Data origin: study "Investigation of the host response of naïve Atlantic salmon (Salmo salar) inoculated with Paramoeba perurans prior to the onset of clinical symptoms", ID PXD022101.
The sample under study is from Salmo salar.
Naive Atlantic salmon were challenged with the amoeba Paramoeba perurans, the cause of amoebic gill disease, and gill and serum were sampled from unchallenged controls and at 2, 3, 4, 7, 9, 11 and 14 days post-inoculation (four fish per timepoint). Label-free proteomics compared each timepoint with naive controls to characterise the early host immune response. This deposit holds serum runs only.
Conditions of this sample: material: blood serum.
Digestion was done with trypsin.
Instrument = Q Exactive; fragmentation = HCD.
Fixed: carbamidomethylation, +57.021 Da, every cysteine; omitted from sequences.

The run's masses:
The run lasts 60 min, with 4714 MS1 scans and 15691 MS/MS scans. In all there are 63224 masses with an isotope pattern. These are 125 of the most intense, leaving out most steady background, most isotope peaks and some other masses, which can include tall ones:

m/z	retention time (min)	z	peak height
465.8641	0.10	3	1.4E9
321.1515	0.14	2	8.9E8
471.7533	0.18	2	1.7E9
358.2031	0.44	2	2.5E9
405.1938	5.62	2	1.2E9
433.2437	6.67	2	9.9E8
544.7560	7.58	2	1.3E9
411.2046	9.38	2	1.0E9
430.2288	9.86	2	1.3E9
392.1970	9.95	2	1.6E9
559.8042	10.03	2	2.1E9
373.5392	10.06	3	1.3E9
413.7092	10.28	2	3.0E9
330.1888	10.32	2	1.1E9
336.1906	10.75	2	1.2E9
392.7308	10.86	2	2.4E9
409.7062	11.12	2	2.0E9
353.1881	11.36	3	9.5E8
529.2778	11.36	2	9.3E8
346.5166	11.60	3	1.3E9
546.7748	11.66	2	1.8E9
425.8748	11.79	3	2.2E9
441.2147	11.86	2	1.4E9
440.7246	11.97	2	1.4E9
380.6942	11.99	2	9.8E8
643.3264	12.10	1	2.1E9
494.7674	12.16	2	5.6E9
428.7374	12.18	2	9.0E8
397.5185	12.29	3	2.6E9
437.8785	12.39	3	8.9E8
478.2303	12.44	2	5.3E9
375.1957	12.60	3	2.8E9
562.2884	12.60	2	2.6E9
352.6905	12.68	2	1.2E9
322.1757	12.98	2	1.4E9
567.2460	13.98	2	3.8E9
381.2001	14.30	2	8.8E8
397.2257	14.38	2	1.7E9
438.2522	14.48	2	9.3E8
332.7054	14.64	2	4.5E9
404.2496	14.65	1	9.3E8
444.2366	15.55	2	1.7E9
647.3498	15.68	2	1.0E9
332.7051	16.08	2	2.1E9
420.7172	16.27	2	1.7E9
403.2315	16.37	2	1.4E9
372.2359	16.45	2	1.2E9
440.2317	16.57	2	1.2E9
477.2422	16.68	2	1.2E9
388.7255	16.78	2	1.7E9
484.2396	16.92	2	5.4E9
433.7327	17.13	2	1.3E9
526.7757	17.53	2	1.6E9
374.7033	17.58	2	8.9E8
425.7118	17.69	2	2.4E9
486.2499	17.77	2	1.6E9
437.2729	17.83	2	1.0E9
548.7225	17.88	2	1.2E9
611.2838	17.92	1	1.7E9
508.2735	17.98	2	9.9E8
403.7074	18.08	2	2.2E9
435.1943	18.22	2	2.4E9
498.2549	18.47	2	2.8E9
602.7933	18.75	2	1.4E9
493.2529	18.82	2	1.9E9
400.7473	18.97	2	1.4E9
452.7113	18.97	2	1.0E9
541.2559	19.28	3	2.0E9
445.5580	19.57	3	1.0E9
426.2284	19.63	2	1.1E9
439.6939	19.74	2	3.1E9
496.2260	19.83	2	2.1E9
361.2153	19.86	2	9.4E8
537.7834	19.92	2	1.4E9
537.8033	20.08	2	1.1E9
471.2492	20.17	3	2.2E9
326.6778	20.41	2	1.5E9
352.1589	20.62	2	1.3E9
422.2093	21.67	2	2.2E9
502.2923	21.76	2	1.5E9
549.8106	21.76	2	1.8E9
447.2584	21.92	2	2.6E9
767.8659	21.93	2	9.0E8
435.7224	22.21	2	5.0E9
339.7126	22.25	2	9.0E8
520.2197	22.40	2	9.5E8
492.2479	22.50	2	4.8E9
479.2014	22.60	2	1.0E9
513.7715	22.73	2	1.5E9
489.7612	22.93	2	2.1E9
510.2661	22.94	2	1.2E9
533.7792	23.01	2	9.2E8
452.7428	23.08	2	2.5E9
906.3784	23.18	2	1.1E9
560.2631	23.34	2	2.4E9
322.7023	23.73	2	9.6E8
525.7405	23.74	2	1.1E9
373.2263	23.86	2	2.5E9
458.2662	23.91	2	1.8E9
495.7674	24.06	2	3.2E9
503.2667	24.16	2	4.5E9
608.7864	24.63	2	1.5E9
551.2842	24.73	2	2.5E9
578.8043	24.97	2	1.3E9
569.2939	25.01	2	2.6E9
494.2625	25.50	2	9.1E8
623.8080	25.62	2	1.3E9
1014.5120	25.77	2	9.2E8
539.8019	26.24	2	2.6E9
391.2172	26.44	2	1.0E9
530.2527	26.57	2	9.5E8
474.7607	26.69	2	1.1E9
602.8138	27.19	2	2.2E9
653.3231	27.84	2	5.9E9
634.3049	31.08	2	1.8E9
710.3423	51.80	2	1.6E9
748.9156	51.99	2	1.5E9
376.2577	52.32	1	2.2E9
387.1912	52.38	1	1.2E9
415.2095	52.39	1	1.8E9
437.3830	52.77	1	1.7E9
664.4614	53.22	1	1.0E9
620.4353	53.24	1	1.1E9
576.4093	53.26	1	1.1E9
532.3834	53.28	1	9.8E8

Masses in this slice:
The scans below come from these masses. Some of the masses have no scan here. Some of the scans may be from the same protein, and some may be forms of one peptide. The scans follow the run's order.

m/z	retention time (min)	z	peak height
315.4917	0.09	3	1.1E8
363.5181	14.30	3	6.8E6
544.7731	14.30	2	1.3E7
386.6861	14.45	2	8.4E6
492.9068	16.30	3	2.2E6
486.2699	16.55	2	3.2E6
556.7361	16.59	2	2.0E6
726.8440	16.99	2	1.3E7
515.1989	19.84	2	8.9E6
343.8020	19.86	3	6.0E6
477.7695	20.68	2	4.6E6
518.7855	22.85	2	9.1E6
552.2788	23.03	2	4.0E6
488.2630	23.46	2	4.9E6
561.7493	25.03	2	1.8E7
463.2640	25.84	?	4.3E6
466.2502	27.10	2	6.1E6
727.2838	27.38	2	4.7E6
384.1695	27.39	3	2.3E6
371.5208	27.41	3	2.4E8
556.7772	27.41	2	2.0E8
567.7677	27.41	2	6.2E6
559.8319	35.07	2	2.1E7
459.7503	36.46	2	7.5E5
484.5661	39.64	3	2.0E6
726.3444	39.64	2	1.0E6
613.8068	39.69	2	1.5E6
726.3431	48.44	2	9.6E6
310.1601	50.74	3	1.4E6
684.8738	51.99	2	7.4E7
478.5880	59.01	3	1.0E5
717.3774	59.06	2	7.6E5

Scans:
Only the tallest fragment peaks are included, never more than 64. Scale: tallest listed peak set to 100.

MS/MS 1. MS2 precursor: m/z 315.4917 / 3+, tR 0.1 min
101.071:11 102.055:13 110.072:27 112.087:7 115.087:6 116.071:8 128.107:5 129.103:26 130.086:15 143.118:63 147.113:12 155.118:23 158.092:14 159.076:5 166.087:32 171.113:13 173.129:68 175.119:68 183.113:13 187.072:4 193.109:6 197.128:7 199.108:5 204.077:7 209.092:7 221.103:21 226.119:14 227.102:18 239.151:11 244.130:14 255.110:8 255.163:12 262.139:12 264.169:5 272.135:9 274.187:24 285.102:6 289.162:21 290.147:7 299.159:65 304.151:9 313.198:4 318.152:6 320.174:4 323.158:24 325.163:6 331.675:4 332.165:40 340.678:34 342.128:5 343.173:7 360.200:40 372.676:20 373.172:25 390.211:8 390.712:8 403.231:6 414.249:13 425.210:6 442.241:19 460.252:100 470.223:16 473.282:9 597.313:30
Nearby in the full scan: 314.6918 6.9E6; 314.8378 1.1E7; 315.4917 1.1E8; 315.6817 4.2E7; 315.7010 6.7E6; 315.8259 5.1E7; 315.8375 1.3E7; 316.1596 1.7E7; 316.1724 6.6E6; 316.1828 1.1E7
Best match: TVM(ox)HGLDR
Estimated confidence: 99%
Labelled peaks:
110.072	immonium H
112.087	immonium R-17
158.092	y1-17
173.129	a2
175.119	y1
183.113	b2-18
272.135	y2-18
290.147	y2
299.159	y5(2+)
340.678	y6-64(2+)
372.676	y6(2+)
403.231	y3
442.241	y4-18
460.252	y4
597.313	y5

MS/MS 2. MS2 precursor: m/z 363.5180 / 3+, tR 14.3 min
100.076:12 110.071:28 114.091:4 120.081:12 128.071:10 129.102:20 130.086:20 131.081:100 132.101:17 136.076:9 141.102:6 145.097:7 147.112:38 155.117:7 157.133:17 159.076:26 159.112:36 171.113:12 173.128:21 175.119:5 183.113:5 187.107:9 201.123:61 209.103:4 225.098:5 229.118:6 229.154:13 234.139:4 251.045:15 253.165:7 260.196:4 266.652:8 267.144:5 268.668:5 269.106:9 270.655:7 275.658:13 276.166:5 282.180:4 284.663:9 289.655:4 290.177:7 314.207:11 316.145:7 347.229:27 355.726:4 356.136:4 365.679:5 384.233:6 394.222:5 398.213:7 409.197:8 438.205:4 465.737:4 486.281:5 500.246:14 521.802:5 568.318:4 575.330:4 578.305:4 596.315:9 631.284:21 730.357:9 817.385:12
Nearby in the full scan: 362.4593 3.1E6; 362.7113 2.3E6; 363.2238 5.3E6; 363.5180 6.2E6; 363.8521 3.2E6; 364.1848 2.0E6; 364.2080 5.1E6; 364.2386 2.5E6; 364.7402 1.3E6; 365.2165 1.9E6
Best match: SALSVMHSEK
Estimated confidence: 99%
Labelled peaks:
110.071	immonium H
129.102	y1-18
130.086	y1-17
131.081	a2
147.112	y1
159.076	b2
316.145	y5(2+)
356.136	internal-MHS
365.679	y6(2+)
409.197	y7(2+)
465.737	y8(2+)
500.246	y4
631.284	y5
730.357	y6
817.385	y7

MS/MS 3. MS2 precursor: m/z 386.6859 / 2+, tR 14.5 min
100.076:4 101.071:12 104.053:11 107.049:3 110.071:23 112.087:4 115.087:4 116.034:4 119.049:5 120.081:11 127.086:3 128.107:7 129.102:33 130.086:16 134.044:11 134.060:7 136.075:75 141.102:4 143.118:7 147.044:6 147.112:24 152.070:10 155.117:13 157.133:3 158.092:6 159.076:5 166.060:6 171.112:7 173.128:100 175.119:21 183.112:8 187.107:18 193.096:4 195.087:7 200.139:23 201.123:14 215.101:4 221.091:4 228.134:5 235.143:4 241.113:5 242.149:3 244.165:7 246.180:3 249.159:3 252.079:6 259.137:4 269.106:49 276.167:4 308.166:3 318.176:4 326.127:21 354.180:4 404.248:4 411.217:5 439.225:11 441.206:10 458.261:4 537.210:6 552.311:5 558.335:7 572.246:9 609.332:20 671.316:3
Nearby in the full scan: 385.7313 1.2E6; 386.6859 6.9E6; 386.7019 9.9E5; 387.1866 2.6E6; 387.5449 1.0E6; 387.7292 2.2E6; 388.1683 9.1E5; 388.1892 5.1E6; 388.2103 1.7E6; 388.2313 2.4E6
Best match: TVMHGLD
Estimated confidence: 55%
Labelled peaks:
104.053	immonium M
110.071	immonium H
116.034	y1-18
134.044	y1
173.128	a2
183.112	b2-18
201.123	b2
326.127	internal-MHG
441.206	y4
572.246	y5
671.316	y6

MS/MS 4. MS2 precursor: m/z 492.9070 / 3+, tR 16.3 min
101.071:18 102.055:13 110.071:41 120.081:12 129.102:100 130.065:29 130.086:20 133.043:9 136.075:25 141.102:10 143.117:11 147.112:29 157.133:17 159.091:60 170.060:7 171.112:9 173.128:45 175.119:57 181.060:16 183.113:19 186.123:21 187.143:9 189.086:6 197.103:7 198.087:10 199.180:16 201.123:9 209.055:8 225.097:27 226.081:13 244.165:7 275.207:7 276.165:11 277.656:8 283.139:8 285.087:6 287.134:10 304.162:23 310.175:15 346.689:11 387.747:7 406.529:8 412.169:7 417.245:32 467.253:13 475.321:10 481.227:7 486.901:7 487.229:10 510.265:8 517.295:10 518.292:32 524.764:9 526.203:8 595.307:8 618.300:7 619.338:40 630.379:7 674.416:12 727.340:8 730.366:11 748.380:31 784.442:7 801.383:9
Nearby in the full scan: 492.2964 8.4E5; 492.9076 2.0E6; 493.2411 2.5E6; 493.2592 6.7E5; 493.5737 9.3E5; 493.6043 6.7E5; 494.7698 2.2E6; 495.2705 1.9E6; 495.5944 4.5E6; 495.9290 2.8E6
Best match: QNWDGKETTIER
Estimated confidence: 99%
Labelled peaks:
101.071	a1
102.055	immonium E
159.091	immonium W
175.119	y1
225.097	b2-18
226.081	b2-17
287.134	y2-17
304.162	y2
310.175	y5(2+)
417.245	y3
467.253	y8(2+)
486.901	p-18(3+)
487.229	p-17(3+)
518.292	y4
524.764	y9(2+)
526.203	b4-18
619.338	y5
730.366	y6-18
748.380	y6

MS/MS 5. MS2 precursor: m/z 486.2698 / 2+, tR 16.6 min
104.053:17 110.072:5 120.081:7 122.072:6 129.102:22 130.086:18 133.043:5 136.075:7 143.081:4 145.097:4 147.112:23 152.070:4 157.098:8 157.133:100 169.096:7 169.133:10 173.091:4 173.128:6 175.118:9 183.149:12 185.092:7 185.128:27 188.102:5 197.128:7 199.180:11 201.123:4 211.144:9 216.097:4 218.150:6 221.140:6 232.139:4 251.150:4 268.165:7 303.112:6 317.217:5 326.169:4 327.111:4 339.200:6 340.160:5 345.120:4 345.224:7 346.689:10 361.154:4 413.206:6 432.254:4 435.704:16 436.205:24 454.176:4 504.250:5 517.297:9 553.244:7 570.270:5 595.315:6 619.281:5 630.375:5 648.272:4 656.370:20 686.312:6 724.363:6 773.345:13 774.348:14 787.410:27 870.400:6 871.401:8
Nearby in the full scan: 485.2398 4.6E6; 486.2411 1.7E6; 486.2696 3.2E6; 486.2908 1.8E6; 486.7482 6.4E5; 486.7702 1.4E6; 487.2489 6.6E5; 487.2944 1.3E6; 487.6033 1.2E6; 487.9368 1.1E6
Best match: AIMGNPAVAK
Estimated confidence: 99%
Labelled peaks:
104.053	immonium M
129.102	y1-18
130.086	y1-17
147.112	y1
157.133	a2
185.128	b2
201.123	y2-17
218.150	y2
268.165	internal-PAV
303.112	internal-MGN
317.217	y3
339.200	internal-PAVA
340.160	internal-GNPA
656.370	y7
787.410	y8

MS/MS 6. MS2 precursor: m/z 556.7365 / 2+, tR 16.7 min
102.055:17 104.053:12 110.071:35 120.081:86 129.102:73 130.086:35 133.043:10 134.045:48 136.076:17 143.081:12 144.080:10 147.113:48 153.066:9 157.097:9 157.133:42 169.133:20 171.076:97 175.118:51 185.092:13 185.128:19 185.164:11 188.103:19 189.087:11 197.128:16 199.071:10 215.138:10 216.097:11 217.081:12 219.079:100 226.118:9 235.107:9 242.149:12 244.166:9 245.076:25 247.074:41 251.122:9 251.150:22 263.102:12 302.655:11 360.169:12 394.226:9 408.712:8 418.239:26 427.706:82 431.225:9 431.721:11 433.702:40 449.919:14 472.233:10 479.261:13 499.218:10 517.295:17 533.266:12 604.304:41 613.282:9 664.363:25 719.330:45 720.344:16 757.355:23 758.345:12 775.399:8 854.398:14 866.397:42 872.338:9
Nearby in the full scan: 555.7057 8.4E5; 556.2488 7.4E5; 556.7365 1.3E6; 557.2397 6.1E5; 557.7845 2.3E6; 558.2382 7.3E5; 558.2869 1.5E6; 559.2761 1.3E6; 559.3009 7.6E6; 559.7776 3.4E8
Best match: DMFDADKDR
Estimated confidence: 99%
Labelled peaks:
104.053	immonium M
120.081	immonium F
175.118	y1
219.079	a2
247.074	b2
302.655	y5(2+)
360.169	y6(2+)
418.239	y3
433.702	y7(2+)
499.218	y8(2+)
533.266	y4
604.304	y5
719.330	y6
866.397	y7

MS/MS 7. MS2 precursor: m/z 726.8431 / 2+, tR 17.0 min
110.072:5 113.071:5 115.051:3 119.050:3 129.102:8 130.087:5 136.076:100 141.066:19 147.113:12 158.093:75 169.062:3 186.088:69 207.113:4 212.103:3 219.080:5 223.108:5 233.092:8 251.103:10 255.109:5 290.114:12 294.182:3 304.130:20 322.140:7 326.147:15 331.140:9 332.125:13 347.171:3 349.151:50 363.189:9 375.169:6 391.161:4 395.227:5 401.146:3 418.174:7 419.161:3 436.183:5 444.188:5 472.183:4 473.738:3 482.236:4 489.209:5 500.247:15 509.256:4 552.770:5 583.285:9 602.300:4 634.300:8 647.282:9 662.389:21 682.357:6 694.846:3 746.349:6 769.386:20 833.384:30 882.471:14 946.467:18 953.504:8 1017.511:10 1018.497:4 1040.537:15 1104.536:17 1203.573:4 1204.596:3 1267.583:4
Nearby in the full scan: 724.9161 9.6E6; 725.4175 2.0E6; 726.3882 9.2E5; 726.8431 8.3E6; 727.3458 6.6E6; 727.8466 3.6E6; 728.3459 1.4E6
Best match: NAYSALSVM(ox)HSEK
Estimated confidence: 99%
Labelled peaks:
110.072	immonium H
129.102	y1-18
130.087	y1-17
136.076	immonium Y
147.113	y1
158.093	a2
169.062	b2-17
186.088	b2
223.108	internal-YS-28
233.092	internal-YS-18
251.103	internal-YS
304.130	internal-AYS-18
322.140	internal-AYS
331.140	b3-18
332.125	b3-17
349.151	b3
363.189	y3
418.174	b4-18
419.161	b4-17
436.183	b4
473.738	y8(2+)
482.236	y4-18
489.209	b5-18
500.247	y4
509.256	y9(2+)
552.770	y10(2+)
583.285	y5-64
602.300	b6-18
634.300	y11(2+)
647.282	y5
682.357	y6-64
694.846	p-64(2+)
746.349	y6
769.386	y7-64
833.384	y7
882.471	y8-64
946.467	y8
953.504	y9-64
1017.511	y9
1040.537	y10-64
1104.536	y10

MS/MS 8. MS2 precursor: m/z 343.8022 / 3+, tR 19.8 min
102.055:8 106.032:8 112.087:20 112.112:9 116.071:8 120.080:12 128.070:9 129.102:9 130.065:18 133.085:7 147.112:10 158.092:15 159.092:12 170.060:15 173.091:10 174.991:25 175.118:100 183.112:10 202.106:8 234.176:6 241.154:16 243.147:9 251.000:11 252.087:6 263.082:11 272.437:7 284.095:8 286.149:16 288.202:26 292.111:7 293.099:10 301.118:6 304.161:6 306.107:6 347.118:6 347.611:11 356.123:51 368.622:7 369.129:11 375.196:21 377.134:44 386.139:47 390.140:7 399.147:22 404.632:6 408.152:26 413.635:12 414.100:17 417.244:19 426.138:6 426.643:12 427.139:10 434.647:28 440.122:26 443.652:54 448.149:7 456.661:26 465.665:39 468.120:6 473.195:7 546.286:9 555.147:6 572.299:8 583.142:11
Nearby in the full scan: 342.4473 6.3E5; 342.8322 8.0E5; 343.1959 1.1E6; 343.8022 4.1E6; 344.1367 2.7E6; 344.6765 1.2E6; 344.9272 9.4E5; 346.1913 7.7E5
Best match: VDWTDAER plus a calcium ion in place of two protons (+37.947 Da), site not determined
Estimated confidence: 90%
Labelled peaks:
102.055	immonium E
112.087	immonium R-17
158.092	y1-17
159.092	immonium W
175.118	y1
272.437	y6(3+)
286.149	y2-18
304.161	y2
306.107	y5-18(2+)
375.196	y3
399.147	y6-18(2+)
408.152	y6(2+)
456.661	y7-18(2+)
465.665	y7(2+)

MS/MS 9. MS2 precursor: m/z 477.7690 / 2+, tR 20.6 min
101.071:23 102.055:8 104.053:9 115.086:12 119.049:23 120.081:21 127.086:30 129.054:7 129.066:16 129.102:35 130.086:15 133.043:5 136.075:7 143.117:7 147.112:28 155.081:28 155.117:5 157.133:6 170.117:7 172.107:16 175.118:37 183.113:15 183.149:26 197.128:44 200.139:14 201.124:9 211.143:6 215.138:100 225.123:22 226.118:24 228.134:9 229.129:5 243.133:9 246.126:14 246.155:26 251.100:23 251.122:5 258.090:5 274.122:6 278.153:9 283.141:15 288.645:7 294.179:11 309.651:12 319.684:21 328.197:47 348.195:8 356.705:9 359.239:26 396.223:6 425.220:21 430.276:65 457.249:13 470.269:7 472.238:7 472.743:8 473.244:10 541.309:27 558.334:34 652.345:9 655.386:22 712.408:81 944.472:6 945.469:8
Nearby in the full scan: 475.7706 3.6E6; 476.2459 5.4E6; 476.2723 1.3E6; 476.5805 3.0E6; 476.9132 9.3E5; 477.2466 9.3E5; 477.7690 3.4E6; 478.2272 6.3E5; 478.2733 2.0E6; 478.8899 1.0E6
Best match: EIGPQALAR
Estimated confidence: 99%
Labelled peaks:
101.071	immonium Q
102.055	a1
127.086	internal-GP-28
155.081	internal-GP
175.118	y1
215.138	a2
225.123	b2-18
226.118	internal-PQ
229.129	y2-17
243.133	b2
246.155	y2
283.141	internal-GPQ
319.684	y6-17(2+)
328.197	y6(2+)
348.195	y7-17(2+)
356.705	y7(2+)
359.239	y3
396.223	internal-IGPQ
430.276	y4
541.309	y5-17
558.334	y5
655.386	y6
712.408	y7

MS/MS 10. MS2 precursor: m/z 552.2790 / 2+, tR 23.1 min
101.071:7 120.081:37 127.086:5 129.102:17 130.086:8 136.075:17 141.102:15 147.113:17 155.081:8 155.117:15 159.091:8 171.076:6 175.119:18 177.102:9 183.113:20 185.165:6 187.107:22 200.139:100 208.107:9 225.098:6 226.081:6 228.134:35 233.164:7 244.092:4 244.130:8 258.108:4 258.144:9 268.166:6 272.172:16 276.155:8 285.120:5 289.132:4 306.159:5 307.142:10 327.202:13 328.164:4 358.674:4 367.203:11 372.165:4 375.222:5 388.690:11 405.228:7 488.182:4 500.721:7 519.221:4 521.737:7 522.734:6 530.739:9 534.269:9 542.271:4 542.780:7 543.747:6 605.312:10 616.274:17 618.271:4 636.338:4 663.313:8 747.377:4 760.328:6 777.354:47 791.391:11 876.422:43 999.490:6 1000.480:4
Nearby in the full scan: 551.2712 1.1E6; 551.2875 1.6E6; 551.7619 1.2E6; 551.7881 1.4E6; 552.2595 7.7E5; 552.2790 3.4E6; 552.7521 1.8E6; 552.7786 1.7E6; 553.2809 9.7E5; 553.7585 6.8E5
Best match: NLVNEEVMR
Estimated confidence: 99%
Labelled peaks:
175.119	y1
200.139	a2
228.134	b2
289.132	y2-17
306.159	y2
327.202	b3
405.228	y3
534.269	y4
663.313	y5
760.328	y6-17
777.354	y6
876.422	y7

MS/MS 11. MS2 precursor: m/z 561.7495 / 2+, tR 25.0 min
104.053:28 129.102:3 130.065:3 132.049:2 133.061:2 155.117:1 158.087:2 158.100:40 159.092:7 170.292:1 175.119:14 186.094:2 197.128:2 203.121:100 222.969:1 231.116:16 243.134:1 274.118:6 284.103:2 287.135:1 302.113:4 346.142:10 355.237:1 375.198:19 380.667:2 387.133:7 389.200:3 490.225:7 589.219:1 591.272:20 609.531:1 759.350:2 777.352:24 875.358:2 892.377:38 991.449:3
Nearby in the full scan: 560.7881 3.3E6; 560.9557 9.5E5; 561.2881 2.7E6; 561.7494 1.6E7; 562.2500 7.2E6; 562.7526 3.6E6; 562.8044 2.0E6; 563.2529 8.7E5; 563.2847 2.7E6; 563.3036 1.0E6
Best match: MVDWTDAER
Estimated confidence: 99%
Labelled peaks:
104.053	immonium M
159.092	immonium W
175.119	y1
203.121	a2
231.116	b2
274.118	internal-DW-28
287.135	y2-17
302.113	internal-DW
346.142	b3
375.198	y3
380.667	y6-17(2+)
490.225	y4
591.272	y5
777.352	y6
875.358	y7-17
892.377	y7
991.449	y8

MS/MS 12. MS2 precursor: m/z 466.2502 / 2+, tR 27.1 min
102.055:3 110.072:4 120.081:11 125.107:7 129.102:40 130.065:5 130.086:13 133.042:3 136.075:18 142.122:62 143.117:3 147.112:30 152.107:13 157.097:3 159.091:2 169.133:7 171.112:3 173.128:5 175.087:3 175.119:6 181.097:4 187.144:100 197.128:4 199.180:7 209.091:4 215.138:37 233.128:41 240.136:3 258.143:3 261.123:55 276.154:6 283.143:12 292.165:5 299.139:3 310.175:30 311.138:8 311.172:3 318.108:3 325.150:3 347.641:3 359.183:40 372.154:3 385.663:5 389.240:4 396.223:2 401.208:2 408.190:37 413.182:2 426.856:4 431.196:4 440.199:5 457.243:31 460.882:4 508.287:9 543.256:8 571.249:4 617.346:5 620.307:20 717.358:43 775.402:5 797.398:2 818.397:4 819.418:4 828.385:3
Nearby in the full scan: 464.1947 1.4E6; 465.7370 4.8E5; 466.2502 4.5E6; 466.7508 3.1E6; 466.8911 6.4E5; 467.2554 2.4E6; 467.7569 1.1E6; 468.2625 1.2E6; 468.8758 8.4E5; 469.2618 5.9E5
Best match: ITPYFYK
Estimated confidence: 99%
Labelled peaks:
120.081	immonium F
129.102	y1-18
130.086	y1-17
136.075	immonium Y
147.112	y1
187.144	a2
197.128	b2-18
215.138	b2
233.128	internal-PY-28
261.123	internal-PY
283.143	internal-YF-28
292.165	y2-18
310.175	y2
311.138	internal-YF
359.183	y5(2+)
408.190	internal-PYF
457.243	y3
620.307	y4
717.358	y5

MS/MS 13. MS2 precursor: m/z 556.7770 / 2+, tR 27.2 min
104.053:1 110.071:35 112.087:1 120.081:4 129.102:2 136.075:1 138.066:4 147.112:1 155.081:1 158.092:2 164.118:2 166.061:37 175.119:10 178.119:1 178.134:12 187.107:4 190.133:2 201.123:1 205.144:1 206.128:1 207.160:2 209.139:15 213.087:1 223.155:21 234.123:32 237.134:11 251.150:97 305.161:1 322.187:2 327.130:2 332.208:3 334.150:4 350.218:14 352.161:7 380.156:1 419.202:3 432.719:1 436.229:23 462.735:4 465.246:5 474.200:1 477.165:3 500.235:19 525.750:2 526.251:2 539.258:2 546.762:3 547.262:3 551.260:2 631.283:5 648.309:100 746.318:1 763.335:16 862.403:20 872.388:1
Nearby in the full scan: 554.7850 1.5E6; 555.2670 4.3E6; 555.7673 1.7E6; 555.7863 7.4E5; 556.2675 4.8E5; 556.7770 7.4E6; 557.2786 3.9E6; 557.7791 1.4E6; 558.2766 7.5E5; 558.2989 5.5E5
Best match: LHVDPDNFR
Estimated confidence: 99%
Labelled peaks:
110.071	immonium H
112.087	immonium R-17
120.081	immonium F
158.092	y1-17
175.119	y1
209.139	internal-HV-28
213.087	internal-DP
223.155	a2
237.134	internal-HV
251.150	b2
305.161	y2-17
322.187	y2
327.130	internal-PDN
332.208	b3-18
350.218	b3
352.161	internal-HVD
419.202	y3-17
436.229	y3
465.246	b4
474.200	internal-PDNF
500.235	y8(2+)
551.260	y4
631.283	y5-17
648.309	y5
763.335	y6
862.403	y7

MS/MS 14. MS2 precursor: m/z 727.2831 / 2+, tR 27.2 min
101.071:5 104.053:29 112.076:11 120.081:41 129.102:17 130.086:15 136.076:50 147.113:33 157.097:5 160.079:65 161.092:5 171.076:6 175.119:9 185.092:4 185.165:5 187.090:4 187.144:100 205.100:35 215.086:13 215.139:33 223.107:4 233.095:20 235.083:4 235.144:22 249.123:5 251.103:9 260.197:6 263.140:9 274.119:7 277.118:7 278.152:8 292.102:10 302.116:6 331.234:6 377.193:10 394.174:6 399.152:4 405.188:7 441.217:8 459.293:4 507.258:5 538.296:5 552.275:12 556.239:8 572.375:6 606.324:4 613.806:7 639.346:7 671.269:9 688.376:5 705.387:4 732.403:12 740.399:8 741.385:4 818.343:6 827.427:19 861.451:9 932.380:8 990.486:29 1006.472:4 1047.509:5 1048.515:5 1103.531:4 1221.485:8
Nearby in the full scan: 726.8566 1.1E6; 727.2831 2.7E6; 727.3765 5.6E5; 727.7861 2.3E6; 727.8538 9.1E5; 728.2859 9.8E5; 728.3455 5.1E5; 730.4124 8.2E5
Best match: MTSSDNFDDYMK
Estimated confidence: 99%
Labelled peaks:
104.053	immonium M
120.081	immonium F
129.102	y1-18
130.086	y1-17
136.076	immonium Y
147.113	y1
205.100	a2
215.086	b2-18
233.095	b2
278.152	y2
302.116	b3-18
441.217	y3
556.239	y4
671.269	y5
818.343	y6
932.380	y7
Probably co-isolated: VYSPGDEVVLSCK, charge 2, m/z 726.85; its peaks: b2 263.140, y3 394.174, y4 507.258, y5 606.324, y10 1103.531

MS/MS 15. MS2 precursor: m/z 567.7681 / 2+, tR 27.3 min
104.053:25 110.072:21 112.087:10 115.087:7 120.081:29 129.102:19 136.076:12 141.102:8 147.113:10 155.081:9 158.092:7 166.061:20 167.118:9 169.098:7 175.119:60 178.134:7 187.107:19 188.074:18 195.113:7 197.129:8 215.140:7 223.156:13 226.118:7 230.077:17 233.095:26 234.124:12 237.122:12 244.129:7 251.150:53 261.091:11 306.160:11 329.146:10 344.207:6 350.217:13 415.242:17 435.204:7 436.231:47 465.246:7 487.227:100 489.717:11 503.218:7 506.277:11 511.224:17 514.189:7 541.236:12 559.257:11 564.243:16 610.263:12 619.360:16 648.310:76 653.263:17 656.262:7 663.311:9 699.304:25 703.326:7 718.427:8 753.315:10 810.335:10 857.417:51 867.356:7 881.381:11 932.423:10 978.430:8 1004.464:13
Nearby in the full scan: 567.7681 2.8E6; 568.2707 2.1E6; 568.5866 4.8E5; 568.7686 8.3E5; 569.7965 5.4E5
Relative to scan 13, the neutral mass is about 21.98 Da heavier. The peaks in common include scan 13's b2, b3, y1, y3 and y5. Moved by the same mass, divided by the ion's charge: scan 13's b4 to 487.227, y8(2+) to 511.224.
Best match: LHVDPDNFR plus a sodium ion in place of a proton (+21.982 Da), site not determined
Estimated confidence: 90%
Labelled peaks:
110.072	immonium H
112.087	immonium R-17
120.081	immonium F
158.092	y1-17
175.119	y1
223.156	a2
230.077	internal-DN
251.150	b2
350.217	b3
436.231	y3
487.227	b4
511.224	y8(2+)
559.257	p-17(2+)
648.310	y5
699.304	b6
867.356	y7-17

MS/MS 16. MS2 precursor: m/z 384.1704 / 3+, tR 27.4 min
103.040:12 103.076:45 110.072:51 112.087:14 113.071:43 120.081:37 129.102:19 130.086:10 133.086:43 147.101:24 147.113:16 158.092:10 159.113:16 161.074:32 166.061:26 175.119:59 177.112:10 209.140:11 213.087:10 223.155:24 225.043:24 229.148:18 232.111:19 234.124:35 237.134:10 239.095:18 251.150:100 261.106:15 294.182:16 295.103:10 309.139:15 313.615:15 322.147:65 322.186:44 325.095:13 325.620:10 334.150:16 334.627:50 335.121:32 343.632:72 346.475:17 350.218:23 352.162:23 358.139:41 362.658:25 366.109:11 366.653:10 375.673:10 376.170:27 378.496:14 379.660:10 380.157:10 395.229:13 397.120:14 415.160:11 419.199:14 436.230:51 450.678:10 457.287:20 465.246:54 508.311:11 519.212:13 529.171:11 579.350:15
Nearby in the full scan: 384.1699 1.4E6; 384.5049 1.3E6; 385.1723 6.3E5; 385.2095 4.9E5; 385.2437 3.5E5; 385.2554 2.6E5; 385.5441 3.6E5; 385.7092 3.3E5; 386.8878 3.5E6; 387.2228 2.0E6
Best match: not identified

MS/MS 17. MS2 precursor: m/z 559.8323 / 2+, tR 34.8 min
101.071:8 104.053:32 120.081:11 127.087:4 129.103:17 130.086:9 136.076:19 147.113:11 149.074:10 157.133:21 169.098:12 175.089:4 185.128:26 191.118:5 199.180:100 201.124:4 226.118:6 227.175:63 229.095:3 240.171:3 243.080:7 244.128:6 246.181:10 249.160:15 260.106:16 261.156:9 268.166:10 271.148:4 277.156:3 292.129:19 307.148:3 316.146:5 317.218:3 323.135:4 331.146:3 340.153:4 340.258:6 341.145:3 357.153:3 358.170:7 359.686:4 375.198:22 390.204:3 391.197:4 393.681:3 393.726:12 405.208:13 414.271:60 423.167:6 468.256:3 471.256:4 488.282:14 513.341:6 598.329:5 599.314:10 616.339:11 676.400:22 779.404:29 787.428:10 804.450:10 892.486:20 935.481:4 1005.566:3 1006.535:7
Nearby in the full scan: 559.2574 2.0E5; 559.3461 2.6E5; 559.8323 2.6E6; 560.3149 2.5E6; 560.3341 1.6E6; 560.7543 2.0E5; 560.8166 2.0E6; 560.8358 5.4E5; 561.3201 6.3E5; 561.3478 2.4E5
Best match: none found
A peptide near this m/z would explain some peaks: LAMQYVPAVK, charge 2, m/z 560.31; its peaks: y1 147.113, b2 185.128, y2 246.181, y3 317.218, y4 414.271, y5 513.341, y6 676.400, y9 1006.535

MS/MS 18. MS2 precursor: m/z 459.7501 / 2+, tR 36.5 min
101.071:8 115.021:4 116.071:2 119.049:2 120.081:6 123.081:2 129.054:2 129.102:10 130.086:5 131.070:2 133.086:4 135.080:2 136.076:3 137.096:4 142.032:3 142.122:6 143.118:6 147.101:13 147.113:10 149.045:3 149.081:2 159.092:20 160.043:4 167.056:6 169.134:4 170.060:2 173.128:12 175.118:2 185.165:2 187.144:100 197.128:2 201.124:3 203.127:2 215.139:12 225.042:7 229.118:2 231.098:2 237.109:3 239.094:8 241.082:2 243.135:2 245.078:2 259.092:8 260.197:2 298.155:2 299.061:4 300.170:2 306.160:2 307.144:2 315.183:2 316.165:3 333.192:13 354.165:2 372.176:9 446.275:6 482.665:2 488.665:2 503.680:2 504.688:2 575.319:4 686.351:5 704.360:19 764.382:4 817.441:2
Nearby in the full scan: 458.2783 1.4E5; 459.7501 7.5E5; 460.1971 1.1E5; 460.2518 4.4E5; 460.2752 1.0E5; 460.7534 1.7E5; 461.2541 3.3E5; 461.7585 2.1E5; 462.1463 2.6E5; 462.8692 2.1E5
Best match: TIEELWK
Estimated confidence: 99%
Labelled peaks:
129.102	y1-18
130.086	y1-17
147.113	y1
159.092	immonium W
187.144	a2
197.128	b2-18
215.139	b2
231.098	internal-EE-28
241.082	internal-EE-18
243.135	internal-IE
259.092	internal-EE
300.170	internal-LW
315.183	y2-18
316.165	y2-17
333.192	y2
354.165	internal-IEE-18
372.176	internal-IEE
446.275	y3
575.319	y4
686.351	y5-18
704.360	y5
817.441	y6

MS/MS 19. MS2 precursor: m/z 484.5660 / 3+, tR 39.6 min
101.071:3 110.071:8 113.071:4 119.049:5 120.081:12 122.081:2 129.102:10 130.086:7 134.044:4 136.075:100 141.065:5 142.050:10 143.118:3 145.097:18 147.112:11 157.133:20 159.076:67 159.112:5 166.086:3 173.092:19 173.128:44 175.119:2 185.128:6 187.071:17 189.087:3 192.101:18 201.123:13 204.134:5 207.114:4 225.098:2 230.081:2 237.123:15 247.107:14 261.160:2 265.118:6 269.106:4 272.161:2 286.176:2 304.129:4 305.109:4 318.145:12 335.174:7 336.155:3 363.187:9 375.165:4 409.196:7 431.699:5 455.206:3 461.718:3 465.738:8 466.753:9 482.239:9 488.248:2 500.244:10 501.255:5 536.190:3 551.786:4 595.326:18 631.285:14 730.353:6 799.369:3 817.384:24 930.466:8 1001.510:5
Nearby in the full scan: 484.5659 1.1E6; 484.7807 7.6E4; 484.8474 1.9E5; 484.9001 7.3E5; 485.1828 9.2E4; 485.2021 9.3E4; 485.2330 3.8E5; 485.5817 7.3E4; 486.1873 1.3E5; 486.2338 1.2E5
Best match: N(deam)AYTALSVMHSEK
Estimated confidence: 95%
Labelled peaks:
110.071	immonium H
129.102	y1-18
130.086	y1-17
136.075	immonium Y
147.112	y1
157.133	internal-AL-28
159.076	a2
173.092	y3-18(2+)
173.128	internal-LS-28
185.128	internal-AL
187.071	b2
201.123	internal-LS
225.098	internal-HS
237.123	internal-YT-28
247.107	internal-YT-18
265.118	internal-YT
269.106	internal-MH
272.161	internal-ALS
286.176	internal-TAL
318.145	internal-SVM
336.155	internal-AYT
363.187	y3
409.196	y7(2+)
455.206	internal-SVMH
465.738	y8(2+)
482.239	y4-18
500.244	y4
501.255	y9(2+)
631.285	y5
730.353	y6
799.369	y7-18
817.384	y7
930.466	y8
1001.510	y9

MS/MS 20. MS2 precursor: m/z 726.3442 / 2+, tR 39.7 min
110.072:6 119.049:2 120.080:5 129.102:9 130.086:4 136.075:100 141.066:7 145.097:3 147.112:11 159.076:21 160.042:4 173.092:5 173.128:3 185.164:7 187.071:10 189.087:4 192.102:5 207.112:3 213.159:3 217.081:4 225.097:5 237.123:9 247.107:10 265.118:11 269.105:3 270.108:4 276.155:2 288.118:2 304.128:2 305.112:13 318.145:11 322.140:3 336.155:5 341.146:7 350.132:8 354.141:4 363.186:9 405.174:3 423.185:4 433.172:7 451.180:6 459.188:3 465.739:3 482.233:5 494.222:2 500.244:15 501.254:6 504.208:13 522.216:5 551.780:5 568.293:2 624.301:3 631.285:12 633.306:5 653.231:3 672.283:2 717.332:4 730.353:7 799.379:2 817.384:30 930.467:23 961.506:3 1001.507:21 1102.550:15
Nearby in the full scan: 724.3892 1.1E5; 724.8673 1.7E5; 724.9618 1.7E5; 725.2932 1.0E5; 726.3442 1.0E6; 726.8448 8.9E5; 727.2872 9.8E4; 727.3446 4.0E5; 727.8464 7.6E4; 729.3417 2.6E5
The same neutral mass as scan 19, at another charge and at about the same time. Recurring here: scan 19's y4, y5, y6, y7, y8, y8(2+), y9 and y9(2+).
Best match: N(deam)AYTALSVMHSEK
Estimated confidence: 99%
Labelled peaks:
110.072	immonium H
129.102	y1-18
130.086	y1-17
136.075	immonium Y
145.097	internal-TA-28
147.112	y1
159.076	a2
173.092	internal-TA
187.071	b2
189.087	internal-SE-28
217.081	internal-SE
225.097	internal-HS
237.123	internal-YT-28
247.107	internal-YT-18
265.118	internal-YT
269.105	internal-MH
276.155	y2
318.145	internal-SVM
322.140	a3
336.155	internal-AYT
350.132	b3
354.141	internal-HSE
363.186	y3
423.185	a4
433.172	b4-18
451.180	b4
465.739	y8(2+)
482.233	y4-18
494.222	a5
500.244	y4
501.254	y9(2+)
504.208	b5-18
522.216	b5
551.780	y10(2+)
624.301	y11-18(2+)
631.285	y5
633.306	y11(2+)
717.332	p-18(2+)
730.353	y6
799.379	y7-18
817.384	y7
930.467	y8
1001.507	y9
1102.550	y10

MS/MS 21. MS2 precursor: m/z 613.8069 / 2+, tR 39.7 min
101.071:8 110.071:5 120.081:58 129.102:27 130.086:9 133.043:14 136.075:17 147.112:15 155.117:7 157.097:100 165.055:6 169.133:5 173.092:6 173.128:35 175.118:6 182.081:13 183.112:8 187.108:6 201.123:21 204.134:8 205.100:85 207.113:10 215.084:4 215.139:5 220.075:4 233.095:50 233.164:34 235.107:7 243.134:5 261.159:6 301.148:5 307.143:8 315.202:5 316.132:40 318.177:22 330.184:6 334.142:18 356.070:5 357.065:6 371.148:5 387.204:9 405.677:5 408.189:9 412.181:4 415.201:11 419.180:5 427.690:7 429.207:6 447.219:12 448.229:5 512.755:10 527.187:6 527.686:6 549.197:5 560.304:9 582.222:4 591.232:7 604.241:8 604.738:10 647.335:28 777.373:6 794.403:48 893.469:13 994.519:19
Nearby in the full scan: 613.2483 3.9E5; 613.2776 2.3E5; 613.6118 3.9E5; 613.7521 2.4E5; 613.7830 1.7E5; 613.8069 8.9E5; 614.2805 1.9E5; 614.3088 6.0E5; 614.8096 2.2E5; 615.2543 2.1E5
Best match: TMTVFSLENGK
Estimated confidence: 99%
Labelled peaks:
120.081	immonium F
129.102	y1-18
130.086	y1-17
147.112	y1
173.128	internal-TV-28
183.112	internal-TV-18
187.108	y2-17
201.123	internal-TV
204.134	y2
205.100	a2
207.113	internal-FS-28
215.084	b2-18
215.139	internal-LE-28
233.095	b2
235.107	internal-FS
243.134	internal-LE
301.148	y3-17
316.132	b3-18
318.177	y3
334.142	b3
415.201	b4-18
429.207	y4-18
447.219	y4
560.304	y5
647.335	y6
777.373	y7-17
794.403	y7
893.469	y8
994.519	y9

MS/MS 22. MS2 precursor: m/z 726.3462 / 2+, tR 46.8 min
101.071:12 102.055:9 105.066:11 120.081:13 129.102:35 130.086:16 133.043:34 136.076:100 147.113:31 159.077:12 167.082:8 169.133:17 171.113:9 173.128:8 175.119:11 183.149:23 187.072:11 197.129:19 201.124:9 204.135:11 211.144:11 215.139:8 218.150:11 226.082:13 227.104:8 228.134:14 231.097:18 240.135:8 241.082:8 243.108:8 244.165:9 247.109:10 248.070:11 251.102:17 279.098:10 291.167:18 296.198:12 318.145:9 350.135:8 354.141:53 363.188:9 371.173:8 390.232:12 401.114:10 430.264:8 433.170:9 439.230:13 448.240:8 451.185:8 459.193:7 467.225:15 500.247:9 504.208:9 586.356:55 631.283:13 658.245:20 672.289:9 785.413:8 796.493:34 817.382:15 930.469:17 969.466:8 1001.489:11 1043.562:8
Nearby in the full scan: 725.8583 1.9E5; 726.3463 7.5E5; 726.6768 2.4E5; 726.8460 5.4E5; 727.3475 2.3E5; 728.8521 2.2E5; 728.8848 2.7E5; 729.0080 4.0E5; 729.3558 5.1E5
The same neutral mass as scan 19, at another charge, but 7 min later. Shared peaks include that scan's b2, y1, y3, y4, y5, y7 and y8.
Best match: N(deam)AYTALSVMHSEK
Estimated confidence: 98%
Labelled peaks:
102.055	immonium E
129.102	y1-18
130.086	y1-17
136.076	immonium Y
147.113	y1
159.077	a2
187.072	b2
350.135	b3
354.141	internal-HSE
363.188	y3
433.170	b4-18
451.185	b4
500.247	y4
504.208	b5-18
631.283	y5
817.382	y7
930.469	y8

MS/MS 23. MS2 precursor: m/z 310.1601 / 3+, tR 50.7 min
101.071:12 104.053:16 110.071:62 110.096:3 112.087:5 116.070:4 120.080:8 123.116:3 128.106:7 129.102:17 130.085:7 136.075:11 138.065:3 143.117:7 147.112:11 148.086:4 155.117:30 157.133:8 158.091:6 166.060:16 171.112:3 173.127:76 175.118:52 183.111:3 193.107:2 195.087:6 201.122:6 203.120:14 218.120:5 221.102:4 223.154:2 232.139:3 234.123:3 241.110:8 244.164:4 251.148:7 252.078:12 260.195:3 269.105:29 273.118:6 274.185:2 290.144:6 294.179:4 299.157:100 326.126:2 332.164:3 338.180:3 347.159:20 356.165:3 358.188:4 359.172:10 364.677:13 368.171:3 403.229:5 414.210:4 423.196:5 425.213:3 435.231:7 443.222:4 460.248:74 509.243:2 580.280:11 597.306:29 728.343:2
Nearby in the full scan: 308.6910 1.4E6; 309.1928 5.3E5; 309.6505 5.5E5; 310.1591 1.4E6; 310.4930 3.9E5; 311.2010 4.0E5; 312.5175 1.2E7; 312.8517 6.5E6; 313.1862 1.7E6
Against scan 1, this peptide measures about 15.99 Da lighter. Shared peaks include scan 1's y1, y2, y3, y4, y5 and y5(2+). Shifted by that mass, divided by the ion's charge: that scan's y6(2+) to 364.677.
Best match: TVMHGLDR
Estimated confidence: 99%
Labelled peaks:
104.053	immonium M
110.071	immonium H
112.087	immonium R-17
143.117	internal-GL-28
158.091	y1-17
171.112	internal-GL
173.127	a2
175.118	y1
183.111	b2-18
195.087	internal-HG
201.122	b2
241.110	internal-MH-28
269.105	internal-MH
273.118	y2-17
290.144	y2
299.157	y5(2+)
326.126	internal-MHG
332.164	b3
356.165	y6-17(2+)
364.677	y6(2+)
368.171	internal-VMH
403.229	y3
414.210	y7(2+)
423.196	internal-HGLD
443.222	y4-17
460.248	y4
580.280	y5-17
597.306	y5
728.343	y6

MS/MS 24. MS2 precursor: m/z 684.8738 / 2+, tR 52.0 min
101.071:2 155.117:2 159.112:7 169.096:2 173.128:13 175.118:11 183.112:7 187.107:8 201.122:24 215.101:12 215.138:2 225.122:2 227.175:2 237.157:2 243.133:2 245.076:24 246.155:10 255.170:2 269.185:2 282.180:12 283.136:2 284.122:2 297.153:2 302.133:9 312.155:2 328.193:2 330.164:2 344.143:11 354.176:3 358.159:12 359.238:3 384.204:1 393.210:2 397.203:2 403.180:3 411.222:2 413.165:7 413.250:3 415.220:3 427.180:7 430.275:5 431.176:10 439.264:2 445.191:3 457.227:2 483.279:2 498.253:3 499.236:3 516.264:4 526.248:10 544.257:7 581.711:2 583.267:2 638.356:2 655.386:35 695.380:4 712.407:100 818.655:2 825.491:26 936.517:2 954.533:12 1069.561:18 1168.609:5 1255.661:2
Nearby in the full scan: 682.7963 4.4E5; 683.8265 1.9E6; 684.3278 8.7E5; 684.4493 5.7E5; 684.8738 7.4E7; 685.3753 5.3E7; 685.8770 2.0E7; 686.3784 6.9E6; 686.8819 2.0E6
Relative to scan 9, this peptide measures about 414.21 Da heavier. The peaks in common include that scan's y1, y2, y3, y4, y6, y6(2+) and y7.
Best match: ISVDEIGPQALAR
Estimated confidence: 90%
Labelled peaks:
101.071	immonium Q
159.112	internal-SV-28
169.096	internal-SV-18
173.128	a2
175.118	y1
183.112	b2-18
187.107	internal-SV
201.122	b2
215.101	internal-VD
215.138	internal-EI-28
225.122	internal-EI-18
243.133	internal-EI
245.076	internal-DE
246.155	y2
282.180	b3-18
284.122	internal-SVD-18
297.153	internal-PQA
302.133	internal-SVD
328.193	y6(2+)
344.143	internal-VDE
354.176	internal-GPQA
358.159	internal-DEI
359.238	y3
397.203	b4-18
413.250	y8(2+)
415.220	b4
430.275	y4
431.176	internal-SVDE
457.227	internal-VDEI
516.264	a5
526.248	b5-18
544.257	b5
638.356	y6-17
655.386	y6
695.380	y7-17
712.407	y7
825.491	y8
936.517	y9-18
954.533	y9
1069.561	y10
1255.661	y12

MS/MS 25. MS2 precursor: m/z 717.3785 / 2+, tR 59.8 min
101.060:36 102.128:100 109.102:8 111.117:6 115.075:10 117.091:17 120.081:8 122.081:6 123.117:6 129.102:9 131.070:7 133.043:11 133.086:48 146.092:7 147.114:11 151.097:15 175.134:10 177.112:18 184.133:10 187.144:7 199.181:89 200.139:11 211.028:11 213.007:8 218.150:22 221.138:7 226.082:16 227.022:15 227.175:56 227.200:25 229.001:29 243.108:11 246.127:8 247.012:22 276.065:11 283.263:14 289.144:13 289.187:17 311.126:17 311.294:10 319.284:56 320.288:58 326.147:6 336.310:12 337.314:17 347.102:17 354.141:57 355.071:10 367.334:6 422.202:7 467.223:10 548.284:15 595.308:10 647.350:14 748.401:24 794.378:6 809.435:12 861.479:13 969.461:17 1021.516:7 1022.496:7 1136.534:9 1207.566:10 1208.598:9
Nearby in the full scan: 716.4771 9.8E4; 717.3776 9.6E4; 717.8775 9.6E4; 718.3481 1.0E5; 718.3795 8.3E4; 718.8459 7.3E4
Best match: LLADCITVCVAAK
Estimated confidence: 99%
Labelled peaks:
129.102	y1-18
133.043	immonium C(cam)
147.114	y1
199.181	a2
200.139	y2-18
218.150	y2
227.175	b2
289.187	y3
347.102	internal-ADC
548.284	y5
647.350	y6
748.401	y7
861.479	y8
1021.516	y9
1136.534	y10
1207.566	y11

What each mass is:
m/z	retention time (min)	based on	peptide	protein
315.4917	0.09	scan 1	TVM(ox)HGLDR	hbb (or a close relative)
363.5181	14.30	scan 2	SALSVMHSEK	a variant or close relative of hbb
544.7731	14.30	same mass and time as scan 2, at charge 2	SALSVMHSEK	a variant or close relative of hbb
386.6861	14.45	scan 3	TVMHGLD (uncertain)	hbb (or a close relative), if the peptide is right
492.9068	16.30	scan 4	QNWDGKETTIER	FABPH
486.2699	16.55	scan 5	AIMGNPAVAK	hbb (or a close relative)
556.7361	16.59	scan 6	DMFDADKDR	G6PI
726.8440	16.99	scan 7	NAYSALSVM(ox)HSEK	a variant or close relative of hbb
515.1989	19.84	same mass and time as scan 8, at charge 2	VDWTDAER with a calcium ion in place of two protons (+37.947 Da) (unlocalised)	hbb (or a close relative)
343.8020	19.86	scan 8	VDWTDAER and a calcium ion in place of two protons (+37.947 Da), position not fixed by the fragments	hbb (or a close relative)
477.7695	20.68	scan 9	EIGPQALAR	hbb (or a close relative)
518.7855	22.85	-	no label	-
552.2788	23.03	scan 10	NLVNEEVMR	G6PI
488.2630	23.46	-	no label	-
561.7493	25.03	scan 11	MVDWTDAER	hbb (or a close relative)
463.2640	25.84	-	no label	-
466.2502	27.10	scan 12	ITPYFYK	GSTO1
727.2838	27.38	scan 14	MTSSDNFDDYMK	FABPH
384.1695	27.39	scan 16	no label	-
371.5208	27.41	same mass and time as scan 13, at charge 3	LHVDPDNFR	hbb (or a close relative)
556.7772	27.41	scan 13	LHVDPDNFR	hbb (or a close relative)
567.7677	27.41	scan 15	LHVDPDNFR plus a sodium ion in place of a proton (+21.982 Da), site not determined	hbb (or a close relative)
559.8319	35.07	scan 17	no label	-
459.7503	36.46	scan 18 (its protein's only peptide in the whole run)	TIEELWK	NPM (rests on one peptide)
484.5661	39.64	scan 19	N(deam)AYTALSVMHSEK	hbb (or a close relative)
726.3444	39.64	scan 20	N(deam)AYTALSVMHSEK	hbb (or a close relative)
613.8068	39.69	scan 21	TMTVFSLENGK	a variant or close relative of FABPH
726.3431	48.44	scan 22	N(deam)AYTALSVMHSEK	hbb (or a close relative)
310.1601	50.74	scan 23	TVMHGLDR	hbb (or a close relative)
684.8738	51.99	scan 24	ISVDEIGPQALAR	hbb (or a close relative)
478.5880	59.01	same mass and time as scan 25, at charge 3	LLADCITVCVAAK	hbb (or a close relative)
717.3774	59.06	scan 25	LLADCITVCVAAK	hbb (or a close relative)

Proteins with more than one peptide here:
- Scans 1, 2, 5, 7, 8, 9, 11, 13, 15, 19, 20, 22, 23, 24 and 25: 11 peptides of Hemoglobin subunit beta (hbb, Q91473) or of its close relatives. Scan 3 may belong here too.
- Scans 4, 14 and 21: 3 peptides of Fatty acid-binding protein, heart (FABPH, B5X7J2) or of its close relatives.
- Scans 6 and 10: 2 peptides of Glucose-6-phosphate isomerase (G6PI, C0H9M4). These scans cover residues 27-35 and 57-65 of its 553 residues.